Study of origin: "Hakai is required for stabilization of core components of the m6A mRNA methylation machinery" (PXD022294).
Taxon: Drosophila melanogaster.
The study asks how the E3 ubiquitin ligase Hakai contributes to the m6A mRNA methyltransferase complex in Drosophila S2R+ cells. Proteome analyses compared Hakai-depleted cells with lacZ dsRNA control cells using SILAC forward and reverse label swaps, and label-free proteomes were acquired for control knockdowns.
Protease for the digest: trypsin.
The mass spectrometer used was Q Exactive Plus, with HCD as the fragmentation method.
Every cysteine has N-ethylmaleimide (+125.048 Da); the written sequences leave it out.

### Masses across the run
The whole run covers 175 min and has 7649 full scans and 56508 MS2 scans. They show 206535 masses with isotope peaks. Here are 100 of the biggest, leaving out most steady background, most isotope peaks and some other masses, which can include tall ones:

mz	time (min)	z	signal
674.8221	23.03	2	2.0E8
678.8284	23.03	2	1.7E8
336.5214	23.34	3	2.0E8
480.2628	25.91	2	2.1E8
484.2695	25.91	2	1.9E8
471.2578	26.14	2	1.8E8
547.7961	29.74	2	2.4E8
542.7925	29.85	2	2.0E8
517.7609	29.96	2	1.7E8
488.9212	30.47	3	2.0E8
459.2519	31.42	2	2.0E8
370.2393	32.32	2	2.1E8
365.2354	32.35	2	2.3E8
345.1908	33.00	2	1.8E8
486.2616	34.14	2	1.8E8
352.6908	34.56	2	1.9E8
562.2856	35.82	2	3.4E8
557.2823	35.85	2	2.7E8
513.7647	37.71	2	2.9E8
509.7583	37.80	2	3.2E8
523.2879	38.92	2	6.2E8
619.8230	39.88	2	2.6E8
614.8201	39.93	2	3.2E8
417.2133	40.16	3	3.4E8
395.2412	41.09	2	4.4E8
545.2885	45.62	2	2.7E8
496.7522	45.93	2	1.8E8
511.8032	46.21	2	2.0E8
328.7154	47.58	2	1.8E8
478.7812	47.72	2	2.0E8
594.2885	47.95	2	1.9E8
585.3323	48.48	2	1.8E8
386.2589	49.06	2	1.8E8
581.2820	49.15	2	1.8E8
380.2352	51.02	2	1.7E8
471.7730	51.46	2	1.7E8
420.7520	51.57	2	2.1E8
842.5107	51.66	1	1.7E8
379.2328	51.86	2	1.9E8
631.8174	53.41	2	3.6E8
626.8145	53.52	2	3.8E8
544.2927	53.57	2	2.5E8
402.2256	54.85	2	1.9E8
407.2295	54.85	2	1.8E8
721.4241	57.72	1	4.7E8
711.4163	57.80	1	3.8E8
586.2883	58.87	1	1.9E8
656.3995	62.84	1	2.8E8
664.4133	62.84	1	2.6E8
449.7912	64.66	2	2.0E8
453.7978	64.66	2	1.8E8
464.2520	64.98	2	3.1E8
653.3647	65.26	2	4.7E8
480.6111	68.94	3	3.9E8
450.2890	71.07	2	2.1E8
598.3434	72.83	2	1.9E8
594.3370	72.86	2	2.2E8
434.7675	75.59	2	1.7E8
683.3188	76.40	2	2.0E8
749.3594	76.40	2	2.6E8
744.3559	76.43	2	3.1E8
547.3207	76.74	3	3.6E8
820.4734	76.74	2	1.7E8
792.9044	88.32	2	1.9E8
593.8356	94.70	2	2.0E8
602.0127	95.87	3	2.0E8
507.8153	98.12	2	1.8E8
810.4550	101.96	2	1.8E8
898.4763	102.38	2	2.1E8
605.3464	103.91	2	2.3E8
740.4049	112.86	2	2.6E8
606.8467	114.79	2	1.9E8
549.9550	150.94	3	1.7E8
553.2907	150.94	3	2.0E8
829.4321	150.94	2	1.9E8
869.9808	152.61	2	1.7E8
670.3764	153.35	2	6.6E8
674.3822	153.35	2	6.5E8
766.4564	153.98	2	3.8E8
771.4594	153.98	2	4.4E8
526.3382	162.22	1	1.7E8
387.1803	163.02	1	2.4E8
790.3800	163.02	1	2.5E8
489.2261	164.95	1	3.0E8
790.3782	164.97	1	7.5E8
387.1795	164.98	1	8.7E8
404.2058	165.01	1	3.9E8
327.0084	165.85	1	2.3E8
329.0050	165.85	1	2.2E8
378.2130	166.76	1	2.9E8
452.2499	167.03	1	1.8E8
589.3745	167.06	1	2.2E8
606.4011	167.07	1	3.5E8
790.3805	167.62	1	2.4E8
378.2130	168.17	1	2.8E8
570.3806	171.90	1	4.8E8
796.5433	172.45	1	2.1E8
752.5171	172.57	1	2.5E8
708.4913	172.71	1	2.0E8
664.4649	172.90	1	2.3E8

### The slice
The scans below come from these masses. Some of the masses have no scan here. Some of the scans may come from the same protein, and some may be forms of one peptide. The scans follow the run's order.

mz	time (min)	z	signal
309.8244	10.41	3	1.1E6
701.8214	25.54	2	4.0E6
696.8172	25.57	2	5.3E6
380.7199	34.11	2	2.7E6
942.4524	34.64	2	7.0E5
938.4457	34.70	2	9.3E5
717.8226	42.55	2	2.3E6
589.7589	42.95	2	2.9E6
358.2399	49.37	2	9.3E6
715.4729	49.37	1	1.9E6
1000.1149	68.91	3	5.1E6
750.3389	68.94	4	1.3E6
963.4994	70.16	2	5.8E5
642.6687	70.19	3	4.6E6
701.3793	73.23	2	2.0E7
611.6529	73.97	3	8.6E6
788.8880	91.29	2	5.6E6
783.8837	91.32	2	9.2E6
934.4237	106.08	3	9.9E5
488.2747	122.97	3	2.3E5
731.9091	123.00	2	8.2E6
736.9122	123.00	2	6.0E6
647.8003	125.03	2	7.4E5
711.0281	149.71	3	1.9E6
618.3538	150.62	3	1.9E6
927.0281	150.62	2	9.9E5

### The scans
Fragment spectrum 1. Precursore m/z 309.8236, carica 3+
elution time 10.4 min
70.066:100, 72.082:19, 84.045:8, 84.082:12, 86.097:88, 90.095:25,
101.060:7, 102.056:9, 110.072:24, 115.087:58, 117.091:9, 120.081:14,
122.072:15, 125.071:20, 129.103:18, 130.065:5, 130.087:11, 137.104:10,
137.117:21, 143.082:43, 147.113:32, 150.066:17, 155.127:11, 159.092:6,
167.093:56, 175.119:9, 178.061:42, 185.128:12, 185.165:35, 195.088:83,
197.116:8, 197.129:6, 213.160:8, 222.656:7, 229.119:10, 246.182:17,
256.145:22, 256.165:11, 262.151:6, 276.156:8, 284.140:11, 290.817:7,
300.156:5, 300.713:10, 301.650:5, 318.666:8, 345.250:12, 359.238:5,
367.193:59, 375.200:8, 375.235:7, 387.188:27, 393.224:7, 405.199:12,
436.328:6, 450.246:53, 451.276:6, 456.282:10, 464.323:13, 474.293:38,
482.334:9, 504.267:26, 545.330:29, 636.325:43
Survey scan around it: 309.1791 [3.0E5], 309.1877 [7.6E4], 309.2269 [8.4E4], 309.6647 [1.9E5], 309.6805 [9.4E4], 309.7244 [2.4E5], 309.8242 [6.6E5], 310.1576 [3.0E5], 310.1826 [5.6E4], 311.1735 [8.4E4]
Peak labels: 185.128: y1 +R[Label:13C(6)15N(4)], 256.165: y2 +A, 393.224: y3 +H, 197.116: y3²⁺, 450.246: y4 +G, 636.325: y5 +W, 318.666: y5²⁺, 367.193: y6²⁺ +P, 290.817: y7³⁺ +H, 195.088: b2 +GH, 167.093: a2, 70.066: imm. P, 110.072: imm. H, 159.092: imm. W
Interpretation: GHPWGHAR[Label:13C(6)15N(4)], 0.99

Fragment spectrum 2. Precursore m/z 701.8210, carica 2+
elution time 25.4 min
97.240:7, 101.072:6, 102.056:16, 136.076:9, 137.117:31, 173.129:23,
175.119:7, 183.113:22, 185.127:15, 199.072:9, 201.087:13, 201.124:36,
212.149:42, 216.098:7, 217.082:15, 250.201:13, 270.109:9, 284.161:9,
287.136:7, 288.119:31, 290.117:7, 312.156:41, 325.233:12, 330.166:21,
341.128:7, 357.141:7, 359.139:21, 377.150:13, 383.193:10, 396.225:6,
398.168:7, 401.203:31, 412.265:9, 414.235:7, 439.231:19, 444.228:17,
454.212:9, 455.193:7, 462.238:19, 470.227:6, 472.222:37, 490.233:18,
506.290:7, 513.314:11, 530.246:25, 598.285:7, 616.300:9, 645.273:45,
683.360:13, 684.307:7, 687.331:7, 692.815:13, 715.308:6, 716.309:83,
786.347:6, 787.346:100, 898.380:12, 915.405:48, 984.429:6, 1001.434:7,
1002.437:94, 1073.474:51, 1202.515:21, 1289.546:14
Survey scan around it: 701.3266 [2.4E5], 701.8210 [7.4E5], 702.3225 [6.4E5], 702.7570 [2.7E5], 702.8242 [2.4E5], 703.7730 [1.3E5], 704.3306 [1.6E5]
Peak labels: 185.127: y1 +R[Label:13C(6)15N(4)], 530.246: y4 +ESE, 645.273: y5 +D, 716.309: y6 +A, 787.346: y7 +A, 915.405: y8 +Q, 1073.474: y10 +AS, 1202.515: y11 +E, 1289.546: y12 +S, 201.124: b2 +LS, 330.166: b3 +E, 401.203: b4 +A, 616.300: b6 +SQ, 687.331: b7 +A, 1002.437: b10 +ADE, 898.380: y8-NH3, 183.113: b2-H2O, 312.156: b3-H2O, 383.193: b4-H2O, 470.227: b5-H2O, 598.285: b6-H2O, 984.429: b10-H2O, 173.129: a2, 692.815: precursor-H2O²⁺, 199.072: internal SE-H2O, 201.087: internal EA, 216.098: internal SQ, 217.082: internal SE, 270.109: internal SEA-H2O, 287.136: internal ASQ, 288.119: internal SEA, 101.072: imm. Q, 102.056: imm. E
Interpretation: LSEASQAADESER[Label:13C(6)15N(4)], 0.99

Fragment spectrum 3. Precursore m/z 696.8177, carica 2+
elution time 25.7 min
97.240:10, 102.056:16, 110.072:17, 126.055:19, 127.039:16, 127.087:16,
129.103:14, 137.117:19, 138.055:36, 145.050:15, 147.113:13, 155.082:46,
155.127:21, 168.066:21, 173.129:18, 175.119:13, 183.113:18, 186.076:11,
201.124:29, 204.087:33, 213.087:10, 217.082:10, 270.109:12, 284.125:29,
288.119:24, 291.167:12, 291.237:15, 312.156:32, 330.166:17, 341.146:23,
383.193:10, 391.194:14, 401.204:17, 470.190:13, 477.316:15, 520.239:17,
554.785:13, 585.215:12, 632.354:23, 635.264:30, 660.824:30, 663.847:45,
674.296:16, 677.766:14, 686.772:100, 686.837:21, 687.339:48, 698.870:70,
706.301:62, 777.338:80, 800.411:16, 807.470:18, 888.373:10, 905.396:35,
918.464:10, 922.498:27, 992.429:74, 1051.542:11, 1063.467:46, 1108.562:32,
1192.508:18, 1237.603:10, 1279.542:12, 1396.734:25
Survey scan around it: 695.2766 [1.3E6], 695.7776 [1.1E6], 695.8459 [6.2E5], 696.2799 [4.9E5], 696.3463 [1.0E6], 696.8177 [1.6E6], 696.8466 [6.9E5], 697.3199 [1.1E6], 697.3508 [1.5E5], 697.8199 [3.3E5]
Against scan 2, the neutral mass is about 10.01 Da lighter. Recurring here: that scan's b2, b3 and b4. Moved by the same mass: that scan's y1 to 175.119, y4 to 520.239, y5 to 635.264, y6 to 706.301, y7 to 777.338.
Peak labels: 175.119: y1 +R, 391.194: y3 +SE, 520.239: y4 +E, 635.264: y5 +D, 706.301: y6 +A, 777.338: y7 +A, 905.396: y8 +Q, 992.429: y9 +S, 1063.467: y10 +A, 1192.508: y11 +E, 1279.542: y12 +S, 201.124: b2 +LS, 330.166: b3 +E, 401.204: b4 +A, 888.373: y8-NH3, 183.113: b2-H2O, 312.156: b3-H2O, 383.193: b4-H2O, 173.129: a2, 270.109: internal SEA-H2O, 288.119: internal SEA, 102.056: imm. E
Interpretation: LSEASQAADESER, 0.99

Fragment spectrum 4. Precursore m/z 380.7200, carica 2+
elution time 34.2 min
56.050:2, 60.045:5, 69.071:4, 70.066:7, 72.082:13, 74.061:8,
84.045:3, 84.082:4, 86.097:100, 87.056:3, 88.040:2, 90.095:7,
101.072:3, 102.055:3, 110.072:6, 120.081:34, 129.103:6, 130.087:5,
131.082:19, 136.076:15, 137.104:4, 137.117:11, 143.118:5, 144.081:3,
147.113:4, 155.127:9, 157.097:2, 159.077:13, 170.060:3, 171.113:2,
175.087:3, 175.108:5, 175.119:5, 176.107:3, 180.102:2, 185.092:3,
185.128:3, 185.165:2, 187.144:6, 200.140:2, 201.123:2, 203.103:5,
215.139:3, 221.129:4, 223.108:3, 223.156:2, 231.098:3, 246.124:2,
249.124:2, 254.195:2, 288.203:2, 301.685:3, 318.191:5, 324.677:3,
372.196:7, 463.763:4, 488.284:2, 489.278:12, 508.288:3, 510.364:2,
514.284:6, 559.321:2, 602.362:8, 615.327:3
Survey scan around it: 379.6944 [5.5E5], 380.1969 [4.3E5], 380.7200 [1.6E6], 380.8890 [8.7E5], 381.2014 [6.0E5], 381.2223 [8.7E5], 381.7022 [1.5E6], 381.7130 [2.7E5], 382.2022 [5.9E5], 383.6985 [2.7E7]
Peak labels: 175.119: y1 +R, 288.203: y2 +L, 489.278: y4 +SN, 602.362: y5 +L, 301.685: y5²⁺, 159.077: b2 +SA, 60.045: a1, 131.082: a2, 86.097: imm. L/I, 87.056: imm. N
Interpretation: SALSNLR, 0.25

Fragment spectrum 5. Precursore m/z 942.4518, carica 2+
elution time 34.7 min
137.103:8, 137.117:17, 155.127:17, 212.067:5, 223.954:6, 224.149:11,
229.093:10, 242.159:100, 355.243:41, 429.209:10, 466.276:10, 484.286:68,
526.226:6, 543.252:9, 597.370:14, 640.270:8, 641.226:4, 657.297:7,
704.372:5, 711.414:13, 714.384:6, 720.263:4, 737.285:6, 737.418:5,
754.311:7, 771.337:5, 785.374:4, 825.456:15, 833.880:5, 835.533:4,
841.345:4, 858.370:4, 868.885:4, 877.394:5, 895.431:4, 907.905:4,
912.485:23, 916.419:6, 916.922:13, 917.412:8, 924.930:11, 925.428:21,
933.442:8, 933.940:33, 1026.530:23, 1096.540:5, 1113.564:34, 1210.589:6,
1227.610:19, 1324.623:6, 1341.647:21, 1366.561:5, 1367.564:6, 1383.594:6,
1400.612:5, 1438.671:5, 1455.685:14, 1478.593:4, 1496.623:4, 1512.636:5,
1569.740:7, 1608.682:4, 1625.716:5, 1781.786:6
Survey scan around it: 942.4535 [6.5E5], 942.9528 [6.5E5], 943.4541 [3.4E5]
Peak labels: 155.127: y1 +K[Label:13C(6)15N(2)], 242.159: y2 +S, 355.243: y3 +I, 484.286: y4 +E, 597.370: y5 +I, 711.414: y6 +N, 825.456: y7 +N, 912.485: y8 +S, 1026.530: y9 +N, 1113.564: y10 +S, 1227.610: y11 +N, 1341.647: y12 +N, 1455.685: y13 +N, 1569.740: y14 +N, 785.374: y14²⁺, 429.209: b4, 543.252: b5 +N, 657.297: b6 +N, 771.337: b7 +N, 858.370: b8 +S, 1400.612: b13, 137.117: y1-H2O, 224.149: y2-H2O, 466.276: y4-H2O, 1096.540: y10-NH3, 1210.589: y11-NH3, 1324.623: y12-NH3, 1438.671: y13-NH3, 833.880: y15-NH3²⁺, 877.394: y16-NH3²⁺, 526.226: b5-NH3, 640.270: b6-NH3, 754.311: b7-NH3, 841.345: b8-NH3, 1383.594: b13-NH3, 1512.636: b14-NH3, 1625.716: b15-NH3, 933.442: precursor-H2O²⁺, 933.940: precursor-NH3²⁺, 229.093: internal NN
Interpretation: LSNNNNNSNSNNIEISK[Label:13C(6)15N(2)], 0.99

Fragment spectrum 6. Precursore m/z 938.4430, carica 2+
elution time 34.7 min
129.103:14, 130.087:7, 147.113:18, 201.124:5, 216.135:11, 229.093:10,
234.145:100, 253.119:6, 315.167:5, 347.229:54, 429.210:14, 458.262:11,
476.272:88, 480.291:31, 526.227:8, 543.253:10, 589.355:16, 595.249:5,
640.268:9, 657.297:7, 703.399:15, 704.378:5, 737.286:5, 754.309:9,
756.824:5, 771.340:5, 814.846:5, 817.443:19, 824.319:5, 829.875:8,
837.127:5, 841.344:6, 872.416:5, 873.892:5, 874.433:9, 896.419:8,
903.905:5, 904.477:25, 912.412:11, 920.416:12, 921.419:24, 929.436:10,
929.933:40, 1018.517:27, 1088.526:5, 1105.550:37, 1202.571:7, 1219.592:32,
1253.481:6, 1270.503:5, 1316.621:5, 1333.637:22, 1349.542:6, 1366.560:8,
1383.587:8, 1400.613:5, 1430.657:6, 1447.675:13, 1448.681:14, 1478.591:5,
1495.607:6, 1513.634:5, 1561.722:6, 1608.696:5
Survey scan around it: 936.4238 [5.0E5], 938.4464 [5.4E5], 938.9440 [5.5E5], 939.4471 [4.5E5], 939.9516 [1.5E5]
Relative to scan 5, this peptide measures about 8.02 Da lighter. Shared peaks include that scan's b4, b5, b6, b7 and b13. Shifted by that mass: that scan's y1 to 147.113, y2 to 234.145, y3 to 347.229, y4 to 476.272, y5 to 589.355.
Peak labels: 147.113: y1 +K, 234.145: y2 +S, 347.229: y3 +I, 476.272: y4 +E, 589.355: y5 +I, 703.399: y6 +N, 817.443: y7 +N, 904.477: y8 +S, 1018.517: y9 +N, 1105.550: y10 +S, 1219.592: y11 +N, 1333.637: y12 +N, 1447.675: y13 +N, 1561.722: y14 +N, 201.124: b2 +LS, 315.167: b3 +N, 429.210: b4 +N, 543.253: b5 +N, 657.297: b6 +N, 771.340: b7 +N, 1400.613: b13, 129.103: y1-H2O, 130.087: y1-NH3, 216.135: y2-H2O, 458.262: y4-H2O, 1088.526: y10-NH3, 1202.571: y11-NH3, 1316.621: y12-NH3, 1430.657: y13-NH3, 829.875: y15-NH3²⁺, 526.227: b5-NH3, 640.268: b6-NH3, 754.309: b7-NH3, 841.344: b8-NH3, 1270.503: b12-NH3, 1383.587: b13-NH3, 929.436: precursor-H2O²⁺, 929.933: precursor-NH3²⁺, 229.093: internal NN, 1448.681: y13 13C
Interpretation: LSNNNNNSNSNNIEISK, 0.99

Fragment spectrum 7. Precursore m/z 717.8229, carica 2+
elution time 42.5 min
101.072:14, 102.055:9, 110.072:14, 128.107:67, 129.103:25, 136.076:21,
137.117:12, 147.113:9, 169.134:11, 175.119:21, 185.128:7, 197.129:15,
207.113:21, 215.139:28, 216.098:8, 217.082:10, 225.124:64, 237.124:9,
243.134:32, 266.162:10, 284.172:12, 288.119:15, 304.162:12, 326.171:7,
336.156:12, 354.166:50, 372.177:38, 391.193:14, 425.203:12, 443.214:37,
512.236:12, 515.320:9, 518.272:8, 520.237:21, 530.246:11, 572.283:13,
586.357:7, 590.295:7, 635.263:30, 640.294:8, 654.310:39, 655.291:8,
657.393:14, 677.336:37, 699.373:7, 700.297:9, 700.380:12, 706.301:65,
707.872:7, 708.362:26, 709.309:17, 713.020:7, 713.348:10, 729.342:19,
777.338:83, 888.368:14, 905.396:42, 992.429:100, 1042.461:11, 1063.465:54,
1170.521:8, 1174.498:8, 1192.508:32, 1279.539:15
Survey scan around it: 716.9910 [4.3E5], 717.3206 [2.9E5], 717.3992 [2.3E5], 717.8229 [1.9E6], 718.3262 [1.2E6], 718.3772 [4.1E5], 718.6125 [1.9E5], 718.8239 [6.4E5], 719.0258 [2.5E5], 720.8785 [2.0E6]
Relative to scan 3, the neutral mass is about 42.01 Da heavier. Shared peaks include that scan's y5, y6, y7, y8, y9, y10, y11 and y12. Moved by the same mass: scan 3's b2 to 243.134, b3 to 372.177, b4 to 443.214.
Peak labels: 175.119: y1 +R, 304.162: y2 +E, 391.193: y3 +S, 520.237: y4 +E, 635.263: y5 +D, 706.301: y6 +A, 777.338: y7 +A, 905.396: y8 +Q, 992.429: y9 +S, 1063.465: y10 +A, 1192.508: y11 +E, 1279.539: y12 +S, 243.134: b2 +[Acetyl]-LS, 372.177: b3 +E, 443.214: b4 +A, 530.246: b5 +S, 729.342: b7 +QA, 888.368: y8-NH3, 1174.498: y11-H2O, 225.124: b2-H2O, 354.166: b3-H2O, 425.203: b4-H2O, 512.236: b5-H2O, 640.294: b6-H2O, 128.107: a1, 215.139: a2, 709.309: precursor-NH3²⁺, 216.098: internal SQ, 217.082: internal SE, 288.119: internal SEA, 101.072: imm. Q, 102.055: imm. E
Interpretation: [Acetyl]-LSEASQAADESER, 0.90

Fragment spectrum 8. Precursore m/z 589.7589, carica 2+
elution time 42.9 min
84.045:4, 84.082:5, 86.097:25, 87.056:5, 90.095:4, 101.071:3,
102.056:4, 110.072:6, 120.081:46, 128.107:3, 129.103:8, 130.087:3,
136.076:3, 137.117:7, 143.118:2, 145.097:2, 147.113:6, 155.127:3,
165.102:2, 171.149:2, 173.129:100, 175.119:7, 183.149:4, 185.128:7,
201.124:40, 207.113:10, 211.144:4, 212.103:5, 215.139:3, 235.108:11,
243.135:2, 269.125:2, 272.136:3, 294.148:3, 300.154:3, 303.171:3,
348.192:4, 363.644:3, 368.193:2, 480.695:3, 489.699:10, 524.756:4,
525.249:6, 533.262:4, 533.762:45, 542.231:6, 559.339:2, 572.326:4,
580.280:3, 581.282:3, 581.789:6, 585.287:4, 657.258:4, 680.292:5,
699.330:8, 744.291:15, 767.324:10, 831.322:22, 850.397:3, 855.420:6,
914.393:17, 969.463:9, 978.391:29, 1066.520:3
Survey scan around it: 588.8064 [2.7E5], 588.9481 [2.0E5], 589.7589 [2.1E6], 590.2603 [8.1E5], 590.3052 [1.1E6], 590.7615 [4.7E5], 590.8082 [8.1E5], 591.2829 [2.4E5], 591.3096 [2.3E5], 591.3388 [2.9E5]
Peak labels: 147.113: y1 +K, 294.148: y2 +M[Oxidation], 542.231: y4 +TM[Oxidation], 657.258: y5 +D, 744.291: y6 +S, 831.322: y7 +S, 978.391: y8 +F, 489.699: y8²⁺, 201.124: b2 +SI, 348.192: b3 +F, 129.103: y1-H2O, 130.087: y1-NH3, 680.292: y6-CH4SO, 363.644: y6-H2O²⁺, 767.324: y7-CH4SO, 914.393: y8-CH4SO, 480.695: y8-H2O²⁺, 173.129: a2, 207.113: internal FS-CO, 235.108: internal FS, 84.082: imm. K-NH3, 86.097: imm. L/I, 120.081: imm. F
Interpretation: SIFSSDTM[Oxidation]M[Oxidation]K, 0.99

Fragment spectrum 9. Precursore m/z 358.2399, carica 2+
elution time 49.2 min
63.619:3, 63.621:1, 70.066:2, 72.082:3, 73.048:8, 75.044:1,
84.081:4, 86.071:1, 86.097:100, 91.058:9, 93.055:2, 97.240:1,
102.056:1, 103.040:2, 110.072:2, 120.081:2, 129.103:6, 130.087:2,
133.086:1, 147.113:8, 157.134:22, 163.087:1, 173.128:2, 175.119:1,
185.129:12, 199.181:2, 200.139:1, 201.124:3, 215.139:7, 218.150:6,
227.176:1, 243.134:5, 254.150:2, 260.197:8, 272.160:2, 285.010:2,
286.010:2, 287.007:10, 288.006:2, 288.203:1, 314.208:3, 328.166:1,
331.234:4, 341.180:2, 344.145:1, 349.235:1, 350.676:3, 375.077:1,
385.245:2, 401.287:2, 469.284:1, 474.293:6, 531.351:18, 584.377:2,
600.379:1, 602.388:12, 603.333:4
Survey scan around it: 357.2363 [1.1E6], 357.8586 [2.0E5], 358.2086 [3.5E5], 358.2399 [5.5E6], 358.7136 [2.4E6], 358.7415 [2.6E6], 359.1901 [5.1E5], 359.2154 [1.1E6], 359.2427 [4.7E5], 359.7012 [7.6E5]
Peak labels: 147.113: y1 +K, 218.150: y2 +A, 331.234: y3 +L, 531.351: y5 +SL, 602.388: y6 +A, 185.129: b2 +LA, 272.160: b3 +S, 385.245: b4 +L, 129.103: y1-H2O, 130.087: y1-NH3, 200.139: y2-H2O, 201.124: y2-NH3, 314.208: y3-NH3, 584.377: y6-H2O, 254.150: b3-H2O, 157.134: a2, 349.235: precursor-H2O²⁺, 199.181: internal LL-CO, 227.176: internal LL, 84.081: imm. K-NH3, 86.097: imm. L/I
Interpretation: LASLLAK, 0.98

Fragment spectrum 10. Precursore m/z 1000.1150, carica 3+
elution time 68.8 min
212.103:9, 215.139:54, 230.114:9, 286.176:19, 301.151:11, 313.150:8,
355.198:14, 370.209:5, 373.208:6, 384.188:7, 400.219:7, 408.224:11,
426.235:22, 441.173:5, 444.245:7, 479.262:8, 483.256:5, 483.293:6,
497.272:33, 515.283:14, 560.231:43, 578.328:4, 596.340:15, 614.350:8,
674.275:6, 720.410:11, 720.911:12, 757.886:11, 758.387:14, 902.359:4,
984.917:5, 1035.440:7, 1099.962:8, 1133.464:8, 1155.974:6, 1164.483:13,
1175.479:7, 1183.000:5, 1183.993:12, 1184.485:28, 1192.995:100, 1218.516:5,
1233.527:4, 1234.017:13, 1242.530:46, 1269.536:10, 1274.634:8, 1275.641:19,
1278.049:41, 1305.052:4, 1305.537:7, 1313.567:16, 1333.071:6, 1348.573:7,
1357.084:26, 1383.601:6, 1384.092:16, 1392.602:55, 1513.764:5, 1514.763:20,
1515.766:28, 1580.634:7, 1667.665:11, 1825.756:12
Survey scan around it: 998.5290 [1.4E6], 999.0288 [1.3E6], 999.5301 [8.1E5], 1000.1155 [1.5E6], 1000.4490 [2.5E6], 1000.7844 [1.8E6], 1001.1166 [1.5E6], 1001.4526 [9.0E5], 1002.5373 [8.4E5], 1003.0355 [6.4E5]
Peak labels: 560.231: y5, 674.275: y6 +N, 902.359: y8 +NN, 1580.634: y14, 1667.665: y15 +S, 984.917: y18²⁺ +STL, 1035.440: y19²⁺ +T, 1099.962: y20²⁺ +E, 1164.483: y21²⁺ +E, 1192.995: y22²⁺ +G, 1242.530: y23²⁺ +V, 1278.049: y24²⁺ +A, 1313.567: y25²⁺ +A, 1357.084: y26²⁺ +S, 1392.602: y27²⁺ +A, 215.139: b2 +TI, 286.176: b3 +A, 373.208: b4 +S, 444.245: b5 +A, 515.283: b6 +A, 614.350: b7 +V, 1155.974: y21-NH3²⁺, 1183.993: y22-H2O²⁺, 1184.485: y22-NH3²⁺, 1233.527: y23-H2O²⁺, 1234.017: y23-NH3²⁺, 1269.536: y24-NH3²⁺, 1305.052: y25-NH3²⁺, 1348.573: y26-NH3²⁺, 1383.601: y27-H2O²⁺, 1384.092: y27-NH3²⁺, 355.198: b4-H2O, 426.235: b5-H2O, 497.272: b6-H2O, 596.340: b7-H2O, 212.103: internal NP, 230.114: internal ASA, 301.151: internal ASAA, 441.173: internal PNND
Interpretation: TIASAAVGEETSTLSSTSHEHNNNPNNDT, 0.99

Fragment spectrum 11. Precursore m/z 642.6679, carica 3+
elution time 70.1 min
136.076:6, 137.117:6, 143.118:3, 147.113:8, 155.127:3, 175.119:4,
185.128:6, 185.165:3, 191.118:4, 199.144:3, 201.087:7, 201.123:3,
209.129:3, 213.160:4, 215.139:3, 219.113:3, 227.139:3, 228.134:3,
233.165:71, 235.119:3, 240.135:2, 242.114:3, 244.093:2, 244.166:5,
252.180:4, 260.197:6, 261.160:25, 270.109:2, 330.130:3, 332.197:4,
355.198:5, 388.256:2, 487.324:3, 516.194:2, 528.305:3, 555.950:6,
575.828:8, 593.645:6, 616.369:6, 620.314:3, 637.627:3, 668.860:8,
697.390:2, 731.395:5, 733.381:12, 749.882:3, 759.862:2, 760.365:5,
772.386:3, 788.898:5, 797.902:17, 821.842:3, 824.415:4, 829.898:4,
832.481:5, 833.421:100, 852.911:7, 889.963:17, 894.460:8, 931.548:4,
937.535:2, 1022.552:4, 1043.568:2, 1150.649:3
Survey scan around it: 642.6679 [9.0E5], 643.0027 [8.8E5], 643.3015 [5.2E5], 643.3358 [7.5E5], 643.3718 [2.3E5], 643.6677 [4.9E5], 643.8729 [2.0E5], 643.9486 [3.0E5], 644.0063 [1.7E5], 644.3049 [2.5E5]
Peak labels: 147.113: y1 +K, 260.197: y2 +L, 388.256: y3 +Q, 487.324: y4 +V, 244.166: y4²⁺, 616.369: y5 +E, 731.395: y6 +D, 894.460: y7 +Y, 1022.552: y8 +K, 1150.649: y9 +K, 575.828: y9²⁺, 668.860: y11²⁺ +AD, 733.381: y12²⁺ +E, 797.902: y13²⁺ +E, 833.421: y14²⁺ +A, 555.950: y14³⁺, 889.963: y15²⁺ +L, 593.645: y15³⁺, 261.160: b2 +FL, 332.197: b3 +A, 788.898: y13-H2O²⁺, 824.415: y14-H2O²⁺, 233.165: a2, 185.128: internal LA, 201.087: internal AE, 228.134: internal VQ, 330.130: internal AEE, 136.076: imm. Y
Interpretation: FLAEEADKKYDEVQLK, 0.99

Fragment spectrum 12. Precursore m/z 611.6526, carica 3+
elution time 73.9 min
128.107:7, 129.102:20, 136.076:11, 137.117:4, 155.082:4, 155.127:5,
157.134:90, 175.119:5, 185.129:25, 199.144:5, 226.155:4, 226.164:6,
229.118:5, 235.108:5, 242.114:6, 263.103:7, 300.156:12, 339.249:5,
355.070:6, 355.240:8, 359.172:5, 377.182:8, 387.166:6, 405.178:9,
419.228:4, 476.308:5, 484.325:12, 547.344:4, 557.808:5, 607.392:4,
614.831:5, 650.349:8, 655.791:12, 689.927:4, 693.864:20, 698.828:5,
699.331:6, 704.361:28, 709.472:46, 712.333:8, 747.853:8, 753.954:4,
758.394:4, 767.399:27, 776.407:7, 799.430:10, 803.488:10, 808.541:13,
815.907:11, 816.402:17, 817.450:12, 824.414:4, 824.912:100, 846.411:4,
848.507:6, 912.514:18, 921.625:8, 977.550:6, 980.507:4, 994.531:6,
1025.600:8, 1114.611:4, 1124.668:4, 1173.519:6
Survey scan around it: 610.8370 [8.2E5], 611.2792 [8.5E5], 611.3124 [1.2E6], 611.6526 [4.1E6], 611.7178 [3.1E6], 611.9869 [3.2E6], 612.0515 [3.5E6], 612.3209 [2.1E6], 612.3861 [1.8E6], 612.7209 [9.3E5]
Peak labels: no ion series assigned
Interpretation: unidentified

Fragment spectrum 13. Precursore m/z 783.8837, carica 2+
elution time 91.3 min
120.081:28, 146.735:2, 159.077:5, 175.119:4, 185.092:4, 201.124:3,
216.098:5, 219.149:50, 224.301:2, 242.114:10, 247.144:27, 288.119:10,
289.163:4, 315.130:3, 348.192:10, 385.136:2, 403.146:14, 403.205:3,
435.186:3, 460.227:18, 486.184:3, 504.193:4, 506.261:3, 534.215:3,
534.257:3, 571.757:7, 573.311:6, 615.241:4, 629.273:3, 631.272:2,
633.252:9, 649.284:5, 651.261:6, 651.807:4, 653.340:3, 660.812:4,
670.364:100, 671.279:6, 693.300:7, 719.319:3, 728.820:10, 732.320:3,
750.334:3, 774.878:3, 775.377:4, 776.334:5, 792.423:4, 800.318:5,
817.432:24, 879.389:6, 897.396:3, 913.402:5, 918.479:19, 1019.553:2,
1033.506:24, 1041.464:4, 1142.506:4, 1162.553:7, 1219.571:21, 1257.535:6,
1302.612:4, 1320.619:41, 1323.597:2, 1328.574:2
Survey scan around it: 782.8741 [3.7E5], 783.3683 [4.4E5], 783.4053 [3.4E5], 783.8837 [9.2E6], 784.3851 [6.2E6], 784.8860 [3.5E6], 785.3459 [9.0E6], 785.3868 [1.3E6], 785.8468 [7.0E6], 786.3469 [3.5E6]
Peak labels: 175.119: y1 +R, 289.163: y2 +N, 403.205: y3 +N, 460.227: y4 +G, 573.311: y5 +L, 670.364: y6 +P, 817.432: y7 +F, 918.479: y8 +T, 1033.506: y9 +D, 1162.553: y10 +E, 1219.571: y11 +G, 1320.619: y12 +T, 660.812: y12²⁺, 247.144: b2 +FV, 348.192: b3 +T, 534.257: b5 +GE, 649.284: b6 +D, 750.334: b7 +T, 897.396: b8 +F, 653.340: y6-NH3, 1302.612: y12-H2O, 651.807: y12-H2O²⁺, 631.272: b6-H2O, 732.320: b7-H2O, 879.389: b8-H2O, 219.149: a2, 506.261: a5, 774.878: precursor-H2O²⁺, 159.077: internal TG, 201.124: internal VT, 288.119: internal TGE, 403.146: internal TGED, 120.081: imm. F, 775.377: precursor-H2O²⁺ 13C
Interpretation: FVTGEDTFPLGNNR, 0.99

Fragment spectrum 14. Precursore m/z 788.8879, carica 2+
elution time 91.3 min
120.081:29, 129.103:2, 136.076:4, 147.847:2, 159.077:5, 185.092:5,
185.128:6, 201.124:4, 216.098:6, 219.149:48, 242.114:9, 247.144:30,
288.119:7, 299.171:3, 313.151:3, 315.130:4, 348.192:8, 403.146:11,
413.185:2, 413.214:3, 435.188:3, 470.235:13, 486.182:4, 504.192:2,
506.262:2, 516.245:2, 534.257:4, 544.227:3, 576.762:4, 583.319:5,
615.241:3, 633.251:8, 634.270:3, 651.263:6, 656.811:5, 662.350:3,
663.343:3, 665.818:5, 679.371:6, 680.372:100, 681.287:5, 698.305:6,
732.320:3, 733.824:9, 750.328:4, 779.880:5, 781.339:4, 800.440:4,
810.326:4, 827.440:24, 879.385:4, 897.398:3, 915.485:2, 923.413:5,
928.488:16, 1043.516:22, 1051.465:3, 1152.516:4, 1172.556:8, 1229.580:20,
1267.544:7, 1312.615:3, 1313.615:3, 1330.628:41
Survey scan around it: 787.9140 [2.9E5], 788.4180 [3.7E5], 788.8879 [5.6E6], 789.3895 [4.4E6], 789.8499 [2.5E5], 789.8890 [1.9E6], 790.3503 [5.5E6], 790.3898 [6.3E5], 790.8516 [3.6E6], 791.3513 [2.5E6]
Relative to scan 13, the neutral mass is about 10.01 Da heavier. The peaks in common include scan 13's b2, b3, b5, b7 and b8. Shifted by that mass: scan 13's y1 to 185.128, y2 to 299.171, y3 to 413.214, y4 to 470.235, y5 to 583.319.
Peak labels: 185.128: y1 +R[Label:13C(6)15N(4)], 299.171: y2 +N, 413.214: y3 +N, 470.235: y4 +G, 583.319: y5 +L, 680.372: y6 +P, 827.440: y7 +F, 928.488: y8 +T, 1043.516: y9 +D, 1172.556: y10 +E, 1229.580: y11 +G, 1330.628: y12 +T, 665.818: y12²⁺, 247.144: b2 +FV, 348.192: b3 +T, 534.257: b5 +GE, 750.328: b7 +DT, 897.398: b8 +F, 663.343: y6-NH3, 1312.615: y12-H2O, 656.811: y12-H2O²⁺, 516.245: b5-H2O, 732.320: b7-H2O, 879.385: b8-H2O, 219.149: a2, 506.262: a5, 779.880: precursor-H2O²⁺, 159.077: internal TG, 201.124: internal VT, 288.119: internal TGE, 403.146: internal TGED, 120.081: imm. F, 1313.615: y12-H2O 13C
Interpretation: FVTGEDTFPLGNNR[Label:13C(6)15N(4)], 0.99

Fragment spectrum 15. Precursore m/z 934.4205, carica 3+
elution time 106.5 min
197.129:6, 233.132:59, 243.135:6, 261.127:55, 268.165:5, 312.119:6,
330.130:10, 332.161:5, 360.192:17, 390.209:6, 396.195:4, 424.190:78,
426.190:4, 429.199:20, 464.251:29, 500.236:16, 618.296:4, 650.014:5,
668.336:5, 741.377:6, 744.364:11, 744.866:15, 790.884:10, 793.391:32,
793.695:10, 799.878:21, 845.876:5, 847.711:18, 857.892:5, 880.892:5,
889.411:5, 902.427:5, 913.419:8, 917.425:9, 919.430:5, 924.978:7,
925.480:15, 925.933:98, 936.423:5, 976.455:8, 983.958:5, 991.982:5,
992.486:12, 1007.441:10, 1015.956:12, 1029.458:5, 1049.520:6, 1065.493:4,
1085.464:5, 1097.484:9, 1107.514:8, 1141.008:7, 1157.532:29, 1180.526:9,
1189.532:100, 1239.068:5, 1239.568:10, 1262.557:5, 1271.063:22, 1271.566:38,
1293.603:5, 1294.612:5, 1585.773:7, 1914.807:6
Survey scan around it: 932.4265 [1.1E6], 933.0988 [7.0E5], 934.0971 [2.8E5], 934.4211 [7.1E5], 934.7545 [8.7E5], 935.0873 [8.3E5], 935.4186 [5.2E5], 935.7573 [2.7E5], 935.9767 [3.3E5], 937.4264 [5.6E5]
Peak labels: 464.251: y4, 919.430: y8, 976.455: y9 +G, 1293.603: y12 +GM[Oxidation]L, 880.892: y17²⁺, 1015.956: y20²⁺ +GNV, 1097.484: y21²⁺ +Y, 1141.008: y22²⁺ +S, 1189.532: y23²⁺ +P, 1271.063: y24²⁺ +Y, 847.711: y24³⁺, 261.127: b2 +M[Oxidation]I, 424.190: b3 +Y, 983.958: y20-CH4SO²⁺, 1007.441: y20-NH3²⁺, 1065.493: y21-CH4SO²⁺, 1157.532: y23-CH4SO²⁺, 1180.526: y23-H2O²⁺, 1239.068: y24-CH4SO²⁺, 1262.557: y24-NH3²⁺, 197.129: b2-CH4SO, 360.192: b3-CH4SO, 233.132: a2, 396.195: a3, 1239.568: y24-CH4SO²⁺ 13C, 1271.566: y24²⁺ 13C, 1294.612: y12 13C
Interpretation: M[Oxidation]IYPSYGNVAGSHDGM[Oxidation]LGGGCLPYGK, 0.90

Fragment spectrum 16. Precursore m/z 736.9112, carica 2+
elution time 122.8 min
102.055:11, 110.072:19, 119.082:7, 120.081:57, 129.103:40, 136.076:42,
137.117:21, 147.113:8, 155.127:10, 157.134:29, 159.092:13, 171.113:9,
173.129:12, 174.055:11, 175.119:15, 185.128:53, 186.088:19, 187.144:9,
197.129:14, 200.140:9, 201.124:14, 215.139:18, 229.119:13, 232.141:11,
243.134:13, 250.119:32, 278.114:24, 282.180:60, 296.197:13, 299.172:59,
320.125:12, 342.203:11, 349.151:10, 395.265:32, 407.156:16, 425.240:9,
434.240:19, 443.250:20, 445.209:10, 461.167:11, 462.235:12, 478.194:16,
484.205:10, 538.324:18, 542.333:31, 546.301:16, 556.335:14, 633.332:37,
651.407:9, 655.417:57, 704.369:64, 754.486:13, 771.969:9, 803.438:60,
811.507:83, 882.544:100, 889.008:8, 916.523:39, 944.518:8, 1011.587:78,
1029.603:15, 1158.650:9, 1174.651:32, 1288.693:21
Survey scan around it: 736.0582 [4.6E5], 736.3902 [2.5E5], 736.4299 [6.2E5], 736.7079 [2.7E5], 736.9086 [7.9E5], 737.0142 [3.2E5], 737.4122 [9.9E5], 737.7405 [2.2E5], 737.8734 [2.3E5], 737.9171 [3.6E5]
Peak labels: 282.180: y2 +PR[Label:13C(6)15N(4)], 395.265: y3 +L, 542.333: y4 +F, 655.417: y5 +L, 754.486: y6 +V, 811.507: y7 +G, 882.544: y8 +A, 1011.587: y9 +E, 1174.651: y10 +Y, 185.128: b2 +IA, 299.172: b3 +N, 462.235: b4 +Y, 1288.693: b12, 445.209: b4-NH3, 157.134: a2, 434.240: a4, 186.088: internal AN, 250.119: internal NY-CO, 278.114: internal NY, 349.151: internal ANY, 407.156: internal NYE, 478.194: internal ANYE, 102.055: imm. E, 120.081: imm. F, 136.076: imm. Y
Interpretation: IANYEAGVLFLPR[Label:13C(6)15N(4)], 0.99

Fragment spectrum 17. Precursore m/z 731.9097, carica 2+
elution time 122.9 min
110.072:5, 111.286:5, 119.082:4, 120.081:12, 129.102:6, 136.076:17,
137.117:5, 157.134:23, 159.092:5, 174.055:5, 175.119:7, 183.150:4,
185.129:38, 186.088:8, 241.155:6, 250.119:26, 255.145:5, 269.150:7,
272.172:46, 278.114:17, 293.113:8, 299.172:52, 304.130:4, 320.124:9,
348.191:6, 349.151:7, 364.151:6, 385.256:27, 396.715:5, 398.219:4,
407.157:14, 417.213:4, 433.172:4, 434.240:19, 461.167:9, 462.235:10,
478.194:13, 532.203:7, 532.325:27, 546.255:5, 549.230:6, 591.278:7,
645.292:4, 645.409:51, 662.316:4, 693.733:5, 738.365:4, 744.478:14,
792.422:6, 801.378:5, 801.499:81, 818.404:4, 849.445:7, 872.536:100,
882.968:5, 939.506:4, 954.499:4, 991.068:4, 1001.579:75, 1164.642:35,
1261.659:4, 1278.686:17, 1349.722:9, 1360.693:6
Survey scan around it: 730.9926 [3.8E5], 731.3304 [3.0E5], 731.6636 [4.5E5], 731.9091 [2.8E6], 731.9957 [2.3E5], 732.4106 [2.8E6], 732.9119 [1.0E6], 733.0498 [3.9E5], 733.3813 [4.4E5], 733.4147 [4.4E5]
Compared with scan 16, the neutral mass is about 10.00 Da lighter. Shared peaks include scan 16's b2, b3 and b4. Shifted by that mass: scan 16's y2 to 272.172, y3 to 385.256, y4 to 532.325, y5 to 645.409, y6 to 744.478.
Peak labels: 175.119: y1 +R, 272.172: y2 +P, 385.256: y3 +L, 532.325: y4 +F, 645.409: y5 +L, 744.478: y6 +V, 801.499: y7 +G, 872.536: y8 +A, 1001.579: y9 +E, 1164.642: y10 +Y, 1278.686: y11 +N, 1349.722: y12 +A, 185.129: b2 +IA, 299.172: b3 +N, 462.235: b4 +Y, 591.278: b5 +E, 662.316: b6 +A, 818.404: b8 +GV, 255.145: y2-NH3, 1261.659: y11-NH3, 645.292: b6-NH3, 801.378: b8-NH3, 157.134: a2, 434.240: a4, 186.088: internal AN, 250.119: internal NY-CO, 278.114: internal NY, 293.113: internal YE, 349.151: internal ANY, 364.151: internal YEA, 407.157: internal NYE, 478.194: internal ANYE, 120.081: imm. F, 136.076: imm. Y
Interpretation: IANYEAGVLFLPR, 0.99

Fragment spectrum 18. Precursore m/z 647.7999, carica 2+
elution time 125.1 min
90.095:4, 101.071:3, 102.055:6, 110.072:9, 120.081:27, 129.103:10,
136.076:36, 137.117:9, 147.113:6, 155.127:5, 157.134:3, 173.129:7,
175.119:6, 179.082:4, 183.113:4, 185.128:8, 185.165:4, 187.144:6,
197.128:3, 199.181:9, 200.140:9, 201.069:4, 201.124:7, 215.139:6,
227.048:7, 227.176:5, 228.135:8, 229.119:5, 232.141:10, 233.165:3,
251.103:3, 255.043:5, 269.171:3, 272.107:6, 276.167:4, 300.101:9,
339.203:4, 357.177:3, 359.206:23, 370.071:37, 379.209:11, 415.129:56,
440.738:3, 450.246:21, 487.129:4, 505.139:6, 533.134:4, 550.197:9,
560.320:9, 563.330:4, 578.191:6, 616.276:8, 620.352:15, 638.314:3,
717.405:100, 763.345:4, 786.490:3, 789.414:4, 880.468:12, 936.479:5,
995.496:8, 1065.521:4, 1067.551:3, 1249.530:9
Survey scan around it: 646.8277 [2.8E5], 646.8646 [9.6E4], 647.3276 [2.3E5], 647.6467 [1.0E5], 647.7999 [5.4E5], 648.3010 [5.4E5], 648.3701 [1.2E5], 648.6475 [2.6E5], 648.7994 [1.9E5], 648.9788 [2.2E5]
Peak labels: 175.119: y1 +R, 232.141: y2 +G, 379.209: y3 +F, 450.246: y4 +A, 563.330: y5 +L, 620.352: y6 +G, 717.405: y7 +P, 359.206: y7²⁺, 880.468: y8 +Y, 440.738: y8²⁺, 995.496: y9 +D, 300.101: b2 +CA, 415.129: b3 +D, 578.191: b4 +Y, 201.069: a1, 272.107: a2, 550.197: a4, 157.134: internal LA-CO, 185.128: internal LA, 339.203: internal PGLA, 120.081: imm. F, 136.076: imm. Y
Interpretation: CADYPGLAFGR, 0.99

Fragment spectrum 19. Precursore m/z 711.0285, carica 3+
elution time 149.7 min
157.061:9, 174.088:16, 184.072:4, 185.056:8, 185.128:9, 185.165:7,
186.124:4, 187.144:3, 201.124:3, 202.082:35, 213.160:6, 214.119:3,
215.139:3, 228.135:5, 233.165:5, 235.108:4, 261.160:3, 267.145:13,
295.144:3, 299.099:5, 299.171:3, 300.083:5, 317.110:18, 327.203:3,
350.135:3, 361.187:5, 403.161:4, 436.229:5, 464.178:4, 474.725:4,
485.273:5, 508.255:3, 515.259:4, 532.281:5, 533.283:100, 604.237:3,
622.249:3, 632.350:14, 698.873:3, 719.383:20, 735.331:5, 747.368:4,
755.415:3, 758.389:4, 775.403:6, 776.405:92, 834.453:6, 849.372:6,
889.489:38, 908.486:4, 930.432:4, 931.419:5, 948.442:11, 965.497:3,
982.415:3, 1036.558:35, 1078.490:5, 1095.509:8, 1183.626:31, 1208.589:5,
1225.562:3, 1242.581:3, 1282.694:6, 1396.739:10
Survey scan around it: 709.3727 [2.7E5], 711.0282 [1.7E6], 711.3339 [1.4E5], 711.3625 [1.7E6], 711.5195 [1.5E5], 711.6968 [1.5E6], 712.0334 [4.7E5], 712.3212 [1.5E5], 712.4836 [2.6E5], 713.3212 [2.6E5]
Peak labels: 185.128: y1 +R[Label:13C(6)15N(4)], 436.229: y4 +GGH, 533.283: y5 +P, 267.145: y5²⁺, 632.350: y6 +V, 719.383: y7 +S, 776.405: y8 +G, 889.489: y9 +L, 1036.558: y10 +F, 1183.626: y11 +F, 1282.694: y12 +V, 1396.739: y13 +N, 698.873: y13²⁺, 755.415: y14²⁺ +I, 834.453: y16²⁺ +SA, 965.497: y18²⁺ +DF, 202.082: b2 +NS, 317.110: b3 +D, 464.178: b4 +F, 622.249: b6 +SA, 735.331: b7 +I, 849.372: b8 +N, 948.442: b9 +V, 1095.509: b10 +F, 1242.581: b11 +F, 758.389: y8-H2O, 184.072: b2-H2O, 185.056: b2-NH3, 299.099: b3-H2O, 300.083: b3-NH3, 604.237: b6-H2O, 930.432: b9-H2O, 931.419: b9-NH3, 1078.490: b10-NH3, 1225.562: b11-NH3, 174.088: a2, 186.124: internal NV-CO, 214.119: internal NV, 228.135: internal IN, 233.165: internal FL-CO, 235.108: internal FS, 261.160: internal FL, 295.144: internal FF, 299.171: internal AIN, 327.203: internal INV, 350.135: internal SDF, 361.187: internal NVF, 508.255: internal NVFF
Interpretation: NSDFSAINVFFLGSVPGGHR[Label:13C(6)15N(4)], 0.99

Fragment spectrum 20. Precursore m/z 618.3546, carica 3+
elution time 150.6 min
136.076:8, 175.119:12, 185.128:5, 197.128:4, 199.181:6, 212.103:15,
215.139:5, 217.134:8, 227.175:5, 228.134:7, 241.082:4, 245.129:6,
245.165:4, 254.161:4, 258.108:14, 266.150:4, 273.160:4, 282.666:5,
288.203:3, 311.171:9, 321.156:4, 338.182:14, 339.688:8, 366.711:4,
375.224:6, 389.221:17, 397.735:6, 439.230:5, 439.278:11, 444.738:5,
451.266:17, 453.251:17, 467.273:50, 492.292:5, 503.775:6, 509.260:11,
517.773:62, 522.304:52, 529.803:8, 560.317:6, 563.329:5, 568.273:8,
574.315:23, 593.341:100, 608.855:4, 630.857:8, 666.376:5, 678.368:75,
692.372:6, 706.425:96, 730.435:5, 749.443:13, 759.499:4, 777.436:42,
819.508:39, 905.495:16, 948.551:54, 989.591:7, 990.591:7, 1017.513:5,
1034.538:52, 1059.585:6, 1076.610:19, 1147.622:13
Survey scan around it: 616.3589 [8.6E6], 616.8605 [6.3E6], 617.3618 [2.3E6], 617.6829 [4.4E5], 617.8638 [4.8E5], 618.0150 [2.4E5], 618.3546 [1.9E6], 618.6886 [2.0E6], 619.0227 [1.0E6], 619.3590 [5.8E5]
Peak labels: 175.119: y1 +R, 338.182: y2 +Y, 451.266: y3 +L, 522.304: y4 +A, 593.341: y5 +A, 706.425: y6 +L, 819.508: y7 +I, 948.551: y8 +E, 1076.610: y9 +Q, 254.161: b2 +RP, 467.273: b4 +NV, 282.666: b5²⁺ +P, 678.368: b6 +N, 339.688: b6²⁺, 777.436: b7 +V, 389.221: b7²⁺, 905.495: b8 +Q, 453.251: b8²⁺, 1034.538: b9 +E, 517.773: b9²⁺, 1147.622: b10 +I, 574.315: b10²⁺, 630.857: b11²⁺ +L, 666.376: b12²⁺ +A, 321.156: y2-NH3, 1059.585: y9-NH3, 529.803: y9-H2O²⁺, 444.738: b8-NH3²⁺, 1017.513: b9-NH3, 509.260: b9-NH3²⁺, 439.278: a4, 749.443: a7, 185.128: internal LA, 197.128: internal VP, 199.181: internal IL-CO, 212.103: internal PN, 227.175: internal IL, 228.134: internal VQ, 258.108: internal QE, 311.171: internal PNV, 439.230: internal PNVQ, 568.273: internal PNVQE, 136.076: imm. Y
Interpretation: RPNVPNVQEILAALYR, 0.99

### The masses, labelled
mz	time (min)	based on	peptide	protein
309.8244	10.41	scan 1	GHPWGHAR[Label:13C(6)15N(4)]	Tdp1
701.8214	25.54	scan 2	LSEASQAADESER[Label:13C(6)15N(4)]	Tm1
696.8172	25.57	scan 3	LSEASQAADESER	Tm1
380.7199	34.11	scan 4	SALSNLR (only a guess)	Tm1, if the peptide is right
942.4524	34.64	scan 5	LSNNNNNSNSNNIEISK[Label:13C(6)15N(2)]	Tm1
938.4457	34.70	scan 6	LSNNNNNSNSNNIEISK	Tm1
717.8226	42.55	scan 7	[Acetyl]-LSEASQAADESER	Tm1
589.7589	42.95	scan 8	SIFSSDTM[Oxidation]M[Oxidation]K	Tm1
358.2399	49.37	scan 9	LASLLAK	Tdp1
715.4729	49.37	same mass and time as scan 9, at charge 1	LASLLAK	Tdp1
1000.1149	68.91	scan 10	TIASAAVGEETSTLSSTSHEHNNNPNNDT	Tm1
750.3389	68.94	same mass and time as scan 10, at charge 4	TIASAAVGEETSTLSSTSHEHNNNPNNDT	Tm1
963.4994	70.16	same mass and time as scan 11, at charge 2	FLAEEADKKYDEVQLK	Tm1
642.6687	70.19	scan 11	FLAEEADKKYDEVQLK	Tm1
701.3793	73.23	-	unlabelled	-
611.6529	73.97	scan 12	unlabelled	-
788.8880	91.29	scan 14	FVTGEDTFPLGNNR[Label:13C(6)15N(4)]	Tdp1
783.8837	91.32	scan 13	FVTGEDTFPLGNNR	Tdp1
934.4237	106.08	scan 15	M[Oxidation]IYPSYGNVAGSHDGM[Oxidation]LGGGCLPYGK	Tdp1
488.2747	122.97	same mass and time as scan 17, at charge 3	IANYEAGVLFLPR	Tdp1
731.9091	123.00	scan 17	IANYEAGVLFLPR	Tdp1
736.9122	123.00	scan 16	IANYEAGVLFLPR[Label:13C(6)15N(4)]	Tdp1
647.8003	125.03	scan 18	CADYPGLAFGR	Tm1
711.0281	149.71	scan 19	NSDFSAINVFFLGSVPGGHR[Label:13C(6)15N(4)]	Tdp1
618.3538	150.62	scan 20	RPNVPNVQEILAALYR	Tm1
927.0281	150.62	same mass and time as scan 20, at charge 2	RPNVPNVQEILAALYR	Tm1

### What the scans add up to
- Scans 1, 9, 13, 14, 15, 16, 17 and 19: 6 peptides of Tyrosyl-DNA phosphodiesterase 1 (Tdp1, Q9VQM4). These scans cover residues 331-350, 356-370, 425-450 and 523-549 of its 580 residues.
- Scans 2, 3, 5, 6, 7, 8, 10, 11, 18 and 20: 7 peptides of SD21996p (Tm1, Q8IG84). These scans cover residues 279-294, 480-500, 551-563, 591-606, 614-630 and 650-678 of its 678 residues. Scan 4 may belong here too.